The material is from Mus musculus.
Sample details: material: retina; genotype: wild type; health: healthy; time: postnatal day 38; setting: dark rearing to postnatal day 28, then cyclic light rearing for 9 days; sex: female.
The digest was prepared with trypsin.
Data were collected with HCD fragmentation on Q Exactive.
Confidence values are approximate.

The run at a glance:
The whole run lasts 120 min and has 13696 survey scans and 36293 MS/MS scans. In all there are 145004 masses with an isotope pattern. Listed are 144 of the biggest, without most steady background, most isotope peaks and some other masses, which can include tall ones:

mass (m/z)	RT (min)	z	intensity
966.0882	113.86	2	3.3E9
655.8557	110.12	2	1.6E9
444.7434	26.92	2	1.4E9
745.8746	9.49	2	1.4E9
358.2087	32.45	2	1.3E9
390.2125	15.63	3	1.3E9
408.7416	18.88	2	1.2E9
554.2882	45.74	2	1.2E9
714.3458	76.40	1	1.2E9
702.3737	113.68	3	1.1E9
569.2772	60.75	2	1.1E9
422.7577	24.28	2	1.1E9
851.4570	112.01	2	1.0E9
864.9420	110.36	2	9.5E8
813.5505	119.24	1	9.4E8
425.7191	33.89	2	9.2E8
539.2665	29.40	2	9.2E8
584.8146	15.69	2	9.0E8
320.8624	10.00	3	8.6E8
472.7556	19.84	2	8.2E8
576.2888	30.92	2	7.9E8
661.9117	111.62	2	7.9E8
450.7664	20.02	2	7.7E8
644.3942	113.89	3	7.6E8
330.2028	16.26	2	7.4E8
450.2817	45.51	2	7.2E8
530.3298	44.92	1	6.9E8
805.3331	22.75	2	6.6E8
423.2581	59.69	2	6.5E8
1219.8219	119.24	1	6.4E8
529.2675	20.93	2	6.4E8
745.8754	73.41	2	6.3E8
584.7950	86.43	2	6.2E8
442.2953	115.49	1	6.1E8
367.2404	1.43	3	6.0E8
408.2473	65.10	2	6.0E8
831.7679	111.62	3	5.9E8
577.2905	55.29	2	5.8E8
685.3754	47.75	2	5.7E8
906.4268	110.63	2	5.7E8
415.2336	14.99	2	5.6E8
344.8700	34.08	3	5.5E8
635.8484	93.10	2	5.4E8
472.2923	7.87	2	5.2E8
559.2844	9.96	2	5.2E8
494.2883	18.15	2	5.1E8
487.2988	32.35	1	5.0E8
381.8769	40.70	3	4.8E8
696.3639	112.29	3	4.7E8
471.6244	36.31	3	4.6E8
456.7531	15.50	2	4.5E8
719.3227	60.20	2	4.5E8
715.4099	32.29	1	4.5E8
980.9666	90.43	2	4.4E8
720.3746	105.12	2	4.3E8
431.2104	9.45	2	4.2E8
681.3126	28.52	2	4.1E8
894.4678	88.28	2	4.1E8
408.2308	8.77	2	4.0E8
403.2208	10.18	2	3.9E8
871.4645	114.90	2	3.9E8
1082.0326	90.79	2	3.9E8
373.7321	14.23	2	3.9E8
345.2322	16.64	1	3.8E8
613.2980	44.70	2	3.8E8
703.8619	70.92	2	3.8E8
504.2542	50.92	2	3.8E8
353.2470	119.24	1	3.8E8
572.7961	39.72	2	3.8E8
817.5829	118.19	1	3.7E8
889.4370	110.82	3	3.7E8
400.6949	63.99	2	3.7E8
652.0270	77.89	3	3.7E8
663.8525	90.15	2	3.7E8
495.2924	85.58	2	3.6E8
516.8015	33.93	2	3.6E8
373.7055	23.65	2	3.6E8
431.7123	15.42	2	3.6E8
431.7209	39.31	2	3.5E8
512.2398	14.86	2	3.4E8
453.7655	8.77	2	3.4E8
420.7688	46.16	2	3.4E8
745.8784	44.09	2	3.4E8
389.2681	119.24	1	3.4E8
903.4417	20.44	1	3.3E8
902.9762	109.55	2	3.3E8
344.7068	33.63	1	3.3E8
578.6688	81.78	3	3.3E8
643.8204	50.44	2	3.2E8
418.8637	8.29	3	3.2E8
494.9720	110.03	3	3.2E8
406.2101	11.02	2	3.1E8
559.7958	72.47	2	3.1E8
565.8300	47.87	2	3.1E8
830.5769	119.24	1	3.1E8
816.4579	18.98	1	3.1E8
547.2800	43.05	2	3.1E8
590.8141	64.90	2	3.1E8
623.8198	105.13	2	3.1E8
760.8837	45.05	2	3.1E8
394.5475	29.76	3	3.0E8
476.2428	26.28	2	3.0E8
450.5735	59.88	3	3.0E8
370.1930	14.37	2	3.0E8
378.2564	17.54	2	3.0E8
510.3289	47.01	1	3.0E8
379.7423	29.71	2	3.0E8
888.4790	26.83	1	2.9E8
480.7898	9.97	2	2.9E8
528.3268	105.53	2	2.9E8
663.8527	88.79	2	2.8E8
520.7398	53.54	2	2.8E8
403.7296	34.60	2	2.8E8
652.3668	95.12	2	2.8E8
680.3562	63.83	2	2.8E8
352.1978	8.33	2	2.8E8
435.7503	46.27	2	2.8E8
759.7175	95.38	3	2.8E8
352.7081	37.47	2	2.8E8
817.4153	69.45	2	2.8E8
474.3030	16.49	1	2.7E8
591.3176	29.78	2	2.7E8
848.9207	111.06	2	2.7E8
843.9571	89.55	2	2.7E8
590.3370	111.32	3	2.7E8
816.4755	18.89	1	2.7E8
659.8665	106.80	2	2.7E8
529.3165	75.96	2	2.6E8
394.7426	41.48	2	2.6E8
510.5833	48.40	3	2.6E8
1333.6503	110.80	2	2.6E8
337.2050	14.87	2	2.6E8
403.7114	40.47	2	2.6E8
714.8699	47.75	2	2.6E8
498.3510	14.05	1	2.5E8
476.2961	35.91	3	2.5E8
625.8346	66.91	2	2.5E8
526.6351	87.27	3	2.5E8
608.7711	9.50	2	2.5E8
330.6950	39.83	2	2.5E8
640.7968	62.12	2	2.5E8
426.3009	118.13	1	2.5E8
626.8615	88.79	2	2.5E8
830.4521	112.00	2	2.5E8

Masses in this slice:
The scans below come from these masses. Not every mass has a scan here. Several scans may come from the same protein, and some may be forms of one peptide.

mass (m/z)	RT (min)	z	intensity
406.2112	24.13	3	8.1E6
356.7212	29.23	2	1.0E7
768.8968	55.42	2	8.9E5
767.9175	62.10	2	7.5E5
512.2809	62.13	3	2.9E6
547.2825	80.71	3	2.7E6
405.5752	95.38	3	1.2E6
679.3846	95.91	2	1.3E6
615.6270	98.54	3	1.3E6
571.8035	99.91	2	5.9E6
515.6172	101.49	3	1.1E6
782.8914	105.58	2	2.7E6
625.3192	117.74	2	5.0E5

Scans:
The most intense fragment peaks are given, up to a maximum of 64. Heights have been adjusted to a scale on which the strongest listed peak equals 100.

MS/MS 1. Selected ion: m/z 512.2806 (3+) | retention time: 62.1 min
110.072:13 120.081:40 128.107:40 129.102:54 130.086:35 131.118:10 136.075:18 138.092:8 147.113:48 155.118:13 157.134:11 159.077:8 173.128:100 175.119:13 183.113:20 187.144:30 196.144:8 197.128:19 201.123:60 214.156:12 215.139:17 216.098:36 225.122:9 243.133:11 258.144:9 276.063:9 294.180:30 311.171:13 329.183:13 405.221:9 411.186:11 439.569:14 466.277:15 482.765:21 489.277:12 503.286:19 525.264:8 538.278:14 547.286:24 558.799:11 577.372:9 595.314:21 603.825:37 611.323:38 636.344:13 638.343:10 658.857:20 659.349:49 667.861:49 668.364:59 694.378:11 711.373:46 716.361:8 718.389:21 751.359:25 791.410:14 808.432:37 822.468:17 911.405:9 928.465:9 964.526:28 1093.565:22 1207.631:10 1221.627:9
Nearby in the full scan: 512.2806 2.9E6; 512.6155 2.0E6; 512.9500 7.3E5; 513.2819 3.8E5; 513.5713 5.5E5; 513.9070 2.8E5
Call: LSQLEGVNVERYK
Estimated confidence: 99%
Close rivals: none
From: Vacuolar protein sorting-associated protein 35 (Vps35, Q9EQH3)
Matched peaks: y1+ = 147.113 | y3+ = 466.277 | y4+ = 595.314 | y6+ = 808.432 | y8+ = 964.526 | y8++ = 482.765 | y9+ = 1093.565 | y9++ = 547.286 | y10++ = 603.825 | y11++ = 667.861 | y12++ = 711.373 | b2+ = 201.123 | b3+ = 329.183 | y1-H2O+ = 129.102 | y1-NH3+ = 130.086 | y6-NH3+ = 791.410 | y9-H2O++ = 538.278 | y11-H2O++ = 658.857 | y11-NH3++ = 659.349 | b2-H2O+ = 183.113 | b3-H2O+ = 311.171 | a2+ = 173.128 | int(LE-CO) = 215.139 | int(SQ) = 216.098 | int(LE-H2O) = 225.122 | int(LE) = 243.133 | Imm-Y = 136.075 | y11++ M+1 = 668.364

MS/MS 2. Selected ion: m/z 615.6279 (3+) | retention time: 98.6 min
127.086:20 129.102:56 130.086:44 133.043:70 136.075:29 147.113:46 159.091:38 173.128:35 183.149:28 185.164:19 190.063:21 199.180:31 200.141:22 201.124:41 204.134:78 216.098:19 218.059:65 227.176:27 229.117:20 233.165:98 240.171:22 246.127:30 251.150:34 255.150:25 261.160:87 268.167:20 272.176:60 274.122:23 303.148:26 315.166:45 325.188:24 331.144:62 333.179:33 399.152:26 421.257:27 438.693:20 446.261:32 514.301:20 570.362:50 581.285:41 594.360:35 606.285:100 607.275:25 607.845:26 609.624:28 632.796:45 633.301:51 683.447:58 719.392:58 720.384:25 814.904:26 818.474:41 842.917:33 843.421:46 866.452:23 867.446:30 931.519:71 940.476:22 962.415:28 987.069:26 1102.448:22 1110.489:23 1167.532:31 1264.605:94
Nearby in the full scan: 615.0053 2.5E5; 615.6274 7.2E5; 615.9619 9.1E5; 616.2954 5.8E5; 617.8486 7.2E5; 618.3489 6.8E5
Call: C(+57.02)GIIHPGEDFLC(+57.02)LEGK
Estimated confidence: 50%
Close rivals: C(+57.02)GILHPGEDFLC(+57.02)LEGK (confidence 50%)
The sequence fits with Ile and with Leu.
From: Plasma membrane calcium-transporting ATPase 1 (Atp2b1, G5E829) (or a close relative)
Matched peaks for the leading candidate: y1+ = 147.113 | y2+ = 204.134 | y3+ = 333.179 | y4+ = 446.261 | y5+ = 606.285 | y7+ = 866.452 | y10+ = 1167.532 | y11++ = 632.796 | y15++ = 842.917 | b2+ = 218.059 | b3+ = 331.144 | b5+ = 581.285 | y1-H2O+ = 129.102 | y1-NH3+ = 130.086 | y3-H2O+ = 315.166 | a1+ = 133.043 | a2+ = 190.063 | a3+ = 303.148 | precursor-H2O+++ = 609.624 | int(PGED) = 399.152 | int(GIIH) = 421.257 | y11++ M+1 = 633.301 | y15++ M+1 = 843.421

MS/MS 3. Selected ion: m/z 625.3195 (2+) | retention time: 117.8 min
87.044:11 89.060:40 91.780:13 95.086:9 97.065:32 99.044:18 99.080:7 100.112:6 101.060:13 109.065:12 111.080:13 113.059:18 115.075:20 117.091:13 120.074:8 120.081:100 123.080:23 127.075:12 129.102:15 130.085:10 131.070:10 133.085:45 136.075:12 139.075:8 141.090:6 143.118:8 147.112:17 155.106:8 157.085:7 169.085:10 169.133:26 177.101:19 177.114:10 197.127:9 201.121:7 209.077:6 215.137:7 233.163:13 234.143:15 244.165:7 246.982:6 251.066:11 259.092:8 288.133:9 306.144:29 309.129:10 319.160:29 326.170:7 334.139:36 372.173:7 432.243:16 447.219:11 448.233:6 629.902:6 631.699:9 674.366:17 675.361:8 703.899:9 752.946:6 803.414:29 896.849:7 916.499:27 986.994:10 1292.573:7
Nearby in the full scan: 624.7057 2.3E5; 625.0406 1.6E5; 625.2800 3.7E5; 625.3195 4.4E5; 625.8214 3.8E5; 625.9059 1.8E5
Call: (+42.01)-SGFLEELLGDK
Estimated confidence: 99%
Close rivals: none
From: Nucleoredoxin (Nxn, P97346)
Matched peaks: y1+ = 147.112 | y3+ = 319.160 | y4+ = 432.243 | y6+ = 674.366 | y7+ = 803.414 | y8+ = 916.499 | b3+ = 334.139 | b4+ = 447.219 | y1-H2O+ = 129.102 | y1-NH3+ = 130.085 | a3+ = 306.144 | int(LEE) = 372.173 | Imm-F = 120.081

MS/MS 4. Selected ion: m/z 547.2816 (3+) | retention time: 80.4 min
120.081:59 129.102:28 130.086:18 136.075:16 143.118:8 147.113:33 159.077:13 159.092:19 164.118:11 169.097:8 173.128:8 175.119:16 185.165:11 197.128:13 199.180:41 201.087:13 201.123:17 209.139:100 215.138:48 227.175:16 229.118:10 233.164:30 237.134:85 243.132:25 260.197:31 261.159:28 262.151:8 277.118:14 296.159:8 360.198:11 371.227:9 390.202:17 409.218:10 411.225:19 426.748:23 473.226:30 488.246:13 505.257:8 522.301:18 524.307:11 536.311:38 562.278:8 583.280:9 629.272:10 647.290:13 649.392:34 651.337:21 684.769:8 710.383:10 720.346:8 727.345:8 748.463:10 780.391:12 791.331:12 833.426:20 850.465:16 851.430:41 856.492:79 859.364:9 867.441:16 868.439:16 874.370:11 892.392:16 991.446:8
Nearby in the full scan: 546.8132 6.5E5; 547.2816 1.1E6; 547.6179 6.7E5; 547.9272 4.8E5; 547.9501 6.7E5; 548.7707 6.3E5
Call: IRDM(+15.99)DSGTVLFEIK
Estimated confidence: 99%
Close rivals: none
From: Protein unc-119 homolog A (Unc119, Q9Z2R6)
Matched peaks: y1+ = 147.113 | y2+ = 260.197 | y4+ = 536.311 | y5+ = 649.392 | y6+ = 748.463 | b5+ = 647.290 | b7+ = 791.331 | b8+ = 892.392 | b9+ = 991.446 | y1-H2O+ = 129.102 | y1-NH3+ = 130.086 | y3-H2O+ = 371.227 | b5-CH4SO+ = 583.280 | b5-H2O+ = 629.272 | b8-H2O+ = 874.370 | int(LFE) = 390.202 | Imm-F = 120.081

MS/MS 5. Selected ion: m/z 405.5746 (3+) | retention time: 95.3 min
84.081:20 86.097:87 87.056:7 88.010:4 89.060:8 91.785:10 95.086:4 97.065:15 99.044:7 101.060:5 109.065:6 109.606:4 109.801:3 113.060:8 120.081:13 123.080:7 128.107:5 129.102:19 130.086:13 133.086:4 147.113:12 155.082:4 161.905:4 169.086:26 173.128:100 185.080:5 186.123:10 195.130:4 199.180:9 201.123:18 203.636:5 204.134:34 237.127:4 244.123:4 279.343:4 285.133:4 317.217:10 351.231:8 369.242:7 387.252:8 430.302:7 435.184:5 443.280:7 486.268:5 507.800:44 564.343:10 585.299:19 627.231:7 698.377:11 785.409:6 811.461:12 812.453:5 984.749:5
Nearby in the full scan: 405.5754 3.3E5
Call: SLERLADLLGK
Estimated confidence: 99%
Close rivals: none
From: Cytoplasmic dynein 1 heavy chain 1 (Dync1h1, Q9JHU4)
Matched peaks: y1+ = 147.113 | y2+ = 204.134 | y3+ = 317.217 | y4+ = 430.302 | y8++ = 443.280 | y9++ = 507.800 | y10++ = 564.343 | b2+ = 201.123 | b4+ = 486.268 | b7+ = 785.409 | y1-H2O+ = 129.102 | y1-NH3+ = 130.086 | y2-H2O+ = 186.123 | a2+ = 173.128 | Imm-K-NH3 = 84.081 | Imm-L/I = 86.097

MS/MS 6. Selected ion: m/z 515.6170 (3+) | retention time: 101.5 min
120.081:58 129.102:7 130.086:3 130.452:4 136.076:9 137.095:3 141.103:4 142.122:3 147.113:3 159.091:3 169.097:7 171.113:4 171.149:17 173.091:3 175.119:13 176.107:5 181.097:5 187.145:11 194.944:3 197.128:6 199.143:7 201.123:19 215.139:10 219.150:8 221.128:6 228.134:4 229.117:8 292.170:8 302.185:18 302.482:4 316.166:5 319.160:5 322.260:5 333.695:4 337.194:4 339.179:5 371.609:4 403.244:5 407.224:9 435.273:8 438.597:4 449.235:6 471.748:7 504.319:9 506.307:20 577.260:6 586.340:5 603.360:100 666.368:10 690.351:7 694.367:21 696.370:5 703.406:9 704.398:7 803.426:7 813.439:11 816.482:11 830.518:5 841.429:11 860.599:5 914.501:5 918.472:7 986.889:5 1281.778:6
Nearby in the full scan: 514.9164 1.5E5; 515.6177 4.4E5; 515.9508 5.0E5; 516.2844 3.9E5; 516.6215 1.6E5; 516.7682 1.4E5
Call: FVRYQFTPAFLR
Estimated confidence: 99%
Close rivals: none
From: Protein unc-119 homolog A (Unc119, Q9Z2R6) (or a close relative)
Matched peaks: y1+ = 175.119 | y3+ = 435.273 | y4+ = 506.307 | y5+ = 603.360 | y5++ = 302.185 | y6+ = 704.398 | b3+ = 403.244 | b5+ = 694.367 | b6+ = 841.429 | b7++ = 471.748 | y5-NH3+ = 586.340 | b5-NH3++ = 339.179 | a2+ = 219.150 | a5+ = 666.368 | a6+ = 813.439 | int(PA-CO) = 141.103 | int(PA) = 169.097 | int(PAF) = 316.166 | Imm-F = 120.081 | Imm-Y = 136.076

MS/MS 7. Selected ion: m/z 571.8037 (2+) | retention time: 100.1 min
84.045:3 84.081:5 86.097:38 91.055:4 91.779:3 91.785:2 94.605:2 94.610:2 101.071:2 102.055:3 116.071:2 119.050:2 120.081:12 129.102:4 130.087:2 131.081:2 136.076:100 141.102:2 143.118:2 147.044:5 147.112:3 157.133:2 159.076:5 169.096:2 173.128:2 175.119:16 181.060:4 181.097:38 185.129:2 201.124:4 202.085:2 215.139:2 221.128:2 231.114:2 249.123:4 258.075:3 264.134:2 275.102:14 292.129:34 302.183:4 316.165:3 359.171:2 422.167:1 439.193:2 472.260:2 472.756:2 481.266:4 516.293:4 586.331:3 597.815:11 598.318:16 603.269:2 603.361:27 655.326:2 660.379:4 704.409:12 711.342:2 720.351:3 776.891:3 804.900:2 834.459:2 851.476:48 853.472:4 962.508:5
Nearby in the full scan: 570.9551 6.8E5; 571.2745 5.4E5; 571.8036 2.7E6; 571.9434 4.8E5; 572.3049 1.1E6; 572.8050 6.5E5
Relative to scan 6, the neutral mass is about 402.24 Da lighter. The peaks in common include scan 6's y1+, y5+, y5++ and y6+. Moved by the same mass: scan 6's b5+ to 292.129 (b2+ here), b6+ to 439.193 (b3+ here).
Call: YQFTPAFLR
Estimated confidence: 99%
Close rivals: none
From: Protein unc-119 homolog A (Unc119, Q9Z2R6) (or a close relative)
Matched peaks: y1+ = 175.119 | y5+ = 603.361 | y5++ = 302.183 | y6+ = 704.409 | y7+ = 851.476 | b2+ = 292.129 | b3+ = 439.193 | y5-NH3+ = 586.331 | y8-NH3+ = 962.508 | y8-H2O++ = 481.266 | b2-NH3+ = 275.102 | b3-NH3+ = 422.167 | a2+ = 264.134 | int(PA-CO) = 141.102 | int(PA) = 169.096 | int(FT-CO) = 221.128 | int(FT-H2O) = 231.114 | int(FT) = 249.123 | int(PAF) = 316.165 | Imm-Q-NH3 = 84.045 | Imm-L/I = 86.097 | Imm-Q = 101.071 | Imm-F = 120.081 | Imm-Y = 136.076

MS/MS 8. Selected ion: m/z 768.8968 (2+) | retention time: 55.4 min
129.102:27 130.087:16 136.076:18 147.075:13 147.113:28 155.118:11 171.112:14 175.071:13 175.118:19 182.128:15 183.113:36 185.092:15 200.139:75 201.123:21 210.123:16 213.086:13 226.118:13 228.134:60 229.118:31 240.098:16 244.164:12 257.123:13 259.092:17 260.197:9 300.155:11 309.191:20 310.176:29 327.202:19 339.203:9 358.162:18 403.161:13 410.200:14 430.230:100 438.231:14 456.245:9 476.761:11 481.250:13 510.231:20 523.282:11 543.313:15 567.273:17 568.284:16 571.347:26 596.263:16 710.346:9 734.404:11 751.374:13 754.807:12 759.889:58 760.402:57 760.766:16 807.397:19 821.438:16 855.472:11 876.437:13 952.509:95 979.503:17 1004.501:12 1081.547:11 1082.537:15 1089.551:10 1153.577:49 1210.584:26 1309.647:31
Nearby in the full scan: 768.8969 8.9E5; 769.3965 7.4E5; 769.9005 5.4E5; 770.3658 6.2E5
Call: QVVEEPSPQLPADK
Estimated confidence: 99%
Close rivals: none
From: Dual specificity mitogen-activated protein kinase kinase 6 (Map2k6, P70236)
Matched peaks: y1+ = 147.113 | y4+ = 430.230 | y5+ = 543.313 | y9+ = 952.509 | y9++ = 476.761 | y10+ = 1081.547 | y11+ = 1210.584 | y12+ = 1309.647 | b2+ = 228.134 | b3+ = 327.202 | b4+ = 456.245 | y1-H2O+ = 129.102 | y1-NH3+ = 130.087 | b2-H2O+ = 210.123 | b3-H2O+ = 309.191 | b3-NH3+ = 310.176 | b4-H2O+ = 438.231 | b5-H2O+ = 567.273 | b10-H2O+ = 1089.551 | a2+ = 200.139 | precursor-H2O++ = 759.889 | int(PS) = 185.092 | int(VE-CO) = 201.123 | int(PQ) = 226.118 | int(VE) = 229.118 | int(EE) = 259.092 | int(PQL) = 339.203 | int(VEE) = 358.162 | int(PSPQ) = 410.200

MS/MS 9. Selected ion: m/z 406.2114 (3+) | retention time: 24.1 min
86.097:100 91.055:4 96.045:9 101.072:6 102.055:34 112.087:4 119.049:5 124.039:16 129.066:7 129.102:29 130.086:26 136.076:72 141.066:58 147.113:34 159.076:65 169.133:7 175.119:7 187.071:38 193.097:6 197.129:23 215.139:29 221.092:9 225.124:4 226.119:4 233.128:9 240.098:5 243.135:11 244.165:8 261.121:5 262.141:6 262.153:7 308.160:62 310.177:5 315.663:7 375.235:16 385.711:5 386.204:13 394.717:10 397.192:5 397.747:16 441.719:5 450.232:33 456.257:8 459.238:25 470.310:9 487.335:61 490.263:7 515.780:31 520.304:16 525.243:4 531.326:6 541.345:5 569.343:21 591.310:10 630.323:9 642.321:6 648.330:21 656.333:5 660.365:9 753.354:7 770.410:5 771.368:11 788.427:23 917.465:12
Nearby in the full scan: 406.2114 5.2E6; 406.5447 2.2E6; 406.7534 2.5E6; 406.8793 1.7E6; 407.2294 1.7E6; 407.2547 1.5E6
Call: GEIEQERIDK
Estimated confidence: 50%
Close rivals: GEIEQERLDK (confidence 50%)
The sequence fits with Ile and with Leu.
From: Plasma membrane calcium-transporting ATPase 1 (Atp2b1, G5E829) (or a close relative)
Matched peaks for the leading candidate: y1+ = 147.113 | y2+ = 262.141 | y4+ = 531.326 | y5+ = 660.365 | y6+ = 788.427 | y6++ = 394.717 | y7+ = 917.465 | y7++ = 459.238 | y8++ = 515.780 | b2+ = 187.071 | y1-H2O+ = 129.102 | y1-NH3+ = 130.086 | y6-H2O+ = 770.410 | y6-H2O++ = 385.711 | y6-NH3++ = 386.204 | y7-H2O++ = 450.232 | a2+ = 159.076 | Imm-L/I = 86.097 | Imm-Q = 101.072 | Imm-E = 102.055 | Imm-R-NH3 = 112.087
Probably co-isolated: YGTDLSR (2+, m/z 406.20): y1+ = 175.119 | b2+ = 221.092 | y2+ = 262.153 | y3+ = 375.235 | y4+ = 490.263 | y5+ = 591.310 | y6+ = 648.330

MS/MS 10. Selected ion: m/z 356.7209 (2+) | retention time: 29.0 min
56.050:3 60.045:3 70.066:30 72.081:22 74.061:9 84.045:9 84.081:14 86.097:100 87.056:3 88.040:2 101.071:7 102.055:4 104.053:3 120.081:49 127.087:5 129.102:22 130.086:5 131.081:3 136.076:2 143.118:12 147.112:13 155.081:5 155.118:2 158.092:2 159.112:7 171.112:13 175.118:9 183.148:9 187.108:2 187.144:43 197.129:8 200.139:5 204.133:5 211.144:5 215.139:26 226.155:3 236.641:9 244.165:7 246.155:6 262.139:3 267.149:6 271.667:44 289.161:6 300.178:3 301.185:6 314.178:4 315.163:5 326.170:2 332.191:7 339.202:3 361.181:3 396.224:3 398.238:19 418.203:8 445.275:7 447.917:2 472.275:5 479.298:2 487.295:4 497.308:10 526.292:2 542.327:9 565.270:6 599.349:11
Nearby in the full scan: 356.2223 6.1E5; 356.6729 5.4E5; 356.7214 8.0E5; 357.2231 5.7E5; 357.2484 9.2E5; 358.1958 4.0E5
Call: LGPLQGK
Estimated confidence: 99%
Close rivals: none
From: Protein unc-119 homolog A (Unc119, Q9Z2R6)
Matched peaks: y1+ = 147.112 | y2+ = 204.133 | y3+ = 332.191 | y4+ = 445.275 | y5+ = 542.327 | y5++ = 271.667 | y6+ = 599.349 | y6++ = 300.178 | b2+ = 171.112 | y1-H2O+ = 129.102 | y1-NH3+ = 130.086 | y2-NH3+ = 187.108 | y3-H2O+ = 314.178 | y3-NH3+ = 315.163 | a2+ = 143.118 | int(PLQ) = 339.202 | int(GPLQ) = 396.224 | Imm-P = 70.066 | Imm-Q-NH3 = 84.045 | Imm-K-NH3 = 84.081 | Imm-L/I = 86.097 | Imm-Q = 101.071

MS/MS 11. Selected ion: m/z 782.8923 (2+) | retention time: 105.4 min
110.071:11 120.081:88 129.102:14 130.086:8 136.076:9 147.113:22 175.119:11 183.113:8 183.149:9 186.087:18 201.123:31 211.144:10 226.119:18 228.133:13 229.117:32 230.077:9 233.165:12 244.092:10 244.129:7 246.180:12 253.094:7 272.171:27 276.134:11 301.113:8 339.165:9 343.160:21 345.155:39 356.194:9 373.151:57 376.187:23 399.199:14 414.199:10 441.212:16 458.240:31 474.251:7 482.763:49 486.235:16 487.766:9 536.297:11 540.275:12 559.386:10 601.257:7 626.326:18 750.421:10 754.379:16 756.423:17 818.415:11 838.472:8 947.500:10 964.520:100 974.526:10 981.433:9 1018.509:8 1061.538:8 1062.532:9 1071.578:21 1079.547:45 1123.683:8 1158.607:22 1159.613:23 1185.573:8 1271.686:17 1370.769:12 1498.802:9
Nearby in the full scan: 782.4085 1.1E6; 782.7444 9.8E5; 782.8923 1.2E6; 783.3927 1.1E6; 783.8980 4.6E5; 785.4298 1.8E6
Call: (-17.03)-QNFIDPLQNLHDK
Estimated confidence: 99%
Close rivals: none
From: Endophilin-A1 (Sh3gl2, Q62420)
Matched peaks: y1+ = 147.113 | y3+ = 399.199 | y5+ = 626.326 | y6+ = 754.379 | y8+ = 964.520 | y8++ = 482.763 | y9+ = 1079.547 | y9++ = 540.275 | b3+ = 373.151 | b4+ = 486.235 | b5+ = 601.257 | y1-H2O+ = 129.102 | y1-NH3+ = 130.086 | y2-H2O+ = 244.129 | y8-NH3+ = 947.500 | y8-NH3++ = 474.251 | y9-H2O+ = 1061.538 | a3+ = 345.155 | a4+ = 458.240 | int(PL-CO) = 183.149 | int(ID-CO) = 201.123 | int(PL) = 211.144 | int(NL) = 228.133 | int(ID) = 229.117 | int(HD) = 253.094 | int(LQN) = 356.194 | int(FID) = 376.187 | Imm-H = 110.071 | Imm-F = 120.081 | y9-H2O+ M+1 = 1062.532

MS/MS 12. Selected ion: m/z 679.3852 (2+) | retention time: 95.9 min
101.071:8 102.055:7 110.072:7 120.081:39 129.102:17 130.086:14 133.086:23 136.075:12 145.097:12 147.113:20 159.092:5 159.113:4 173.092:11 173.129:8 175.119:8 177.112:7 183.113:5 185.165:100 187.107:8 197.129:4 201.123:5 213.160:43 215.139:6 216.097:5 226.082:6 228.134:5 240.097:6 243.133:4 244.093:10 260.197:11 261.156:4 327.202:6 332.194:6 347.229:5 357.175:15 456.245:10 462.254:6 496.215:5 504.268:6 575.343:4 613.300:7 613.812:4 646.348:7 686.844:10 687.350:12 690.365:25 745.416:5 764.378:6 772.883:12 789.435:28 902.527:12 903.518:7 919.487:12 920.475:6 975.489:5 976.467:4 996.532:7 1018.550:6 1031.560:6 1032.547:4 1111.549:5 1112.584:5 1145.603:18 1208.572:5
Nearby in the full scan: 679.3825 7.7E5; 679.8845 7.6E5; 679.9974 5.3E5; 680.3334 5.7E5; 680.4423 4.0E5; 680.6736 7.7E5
Call: VLNELVSVEDLK
Estimated confidence: 99%
Close rivals: none
From: Mitochondrial fission 1 protein (Fis1, Q9CQ92)
Matched peaks: y1+ = 147.113 | y2+ = 260.197 | y4+ = 504.268 | y6+ = 690.365 | y7+ = 789.435 | y8+ = 902.527 | y9+ = 1031.560 | y10+ = 1145.603 | b2+ = 213.160 | b3+ = 327.202 | b4+ = 456.245 | y1-H2O+ = 129.102 | y1-NH3+ = 130.086 | a2+ = 185.165 | int(VS-CO) = 159.113 | int(VS) = 187.107 | int(EL-CO) = 215.139 | int(NE-CO) = 216.097 | int(NE-H2O) = 226.082 | int(LN) = 228.134 | int(EL) = 243.133 | int(NE) = 244.093 | int(LNE) = 357.175 | Imm-E = 102.055

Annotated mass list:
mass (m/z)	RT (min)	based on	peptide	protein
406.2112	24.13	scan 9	GEIEQERIDK (I or L uncertain)	Atp2b1 (or a close relative)
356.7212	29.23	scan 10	LGPLQGK	Unc119
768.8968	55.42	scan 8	QVVEEPSPQLPADK	Map2k6
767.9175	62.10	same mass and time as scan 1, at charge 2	LSQLEGVNVERYK	Vps35
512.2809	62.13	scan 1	LSQLEGVNVERYK	Vps35
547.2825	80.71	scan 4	IRDM(+15.99)DSGTVLFEIK	Unc119
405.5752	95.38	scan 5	SLERLADLLGK	Dync1h1
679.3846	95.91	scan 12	VLNELVSVEDLK	Fis1
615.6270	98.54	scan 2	C(+57.02)GIIHPGEDFLC(+57.02)LEGK (I or L uncertain)	Atp2b1 (or a close relative)
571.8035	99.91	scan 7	YQFTPAFLR	Unc119 (or a close relative)
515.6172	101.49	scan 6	FVRYQFTPAFLR	Unc119 (or a close relative)
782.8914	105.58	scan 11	(-17.03)-QNFIDPLQNLHDK	Sh3gl2
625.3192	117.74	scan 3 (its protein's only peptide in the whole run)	(+42.01)-SGFLEELLGDK	Nxn (rests on one peptide)

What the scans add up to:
- Scans 2 and 9: 2 peptides of Plasma membrane calcium-transporting ATPase 1 (Atp2b1, G5E829). These scans cover residues 722-737 and 748-757 of its 1220 residues. Each could also come from a close relative.
- Scans 4, 6, 7 and 10: 4 peptides of Protein unc-119 homolog A (Unc119, Q9Z2R6). These scans cover residues 51-57, 93-106 and 128-139 of its 240 residues. 2 of the peptides could also come from a close relative.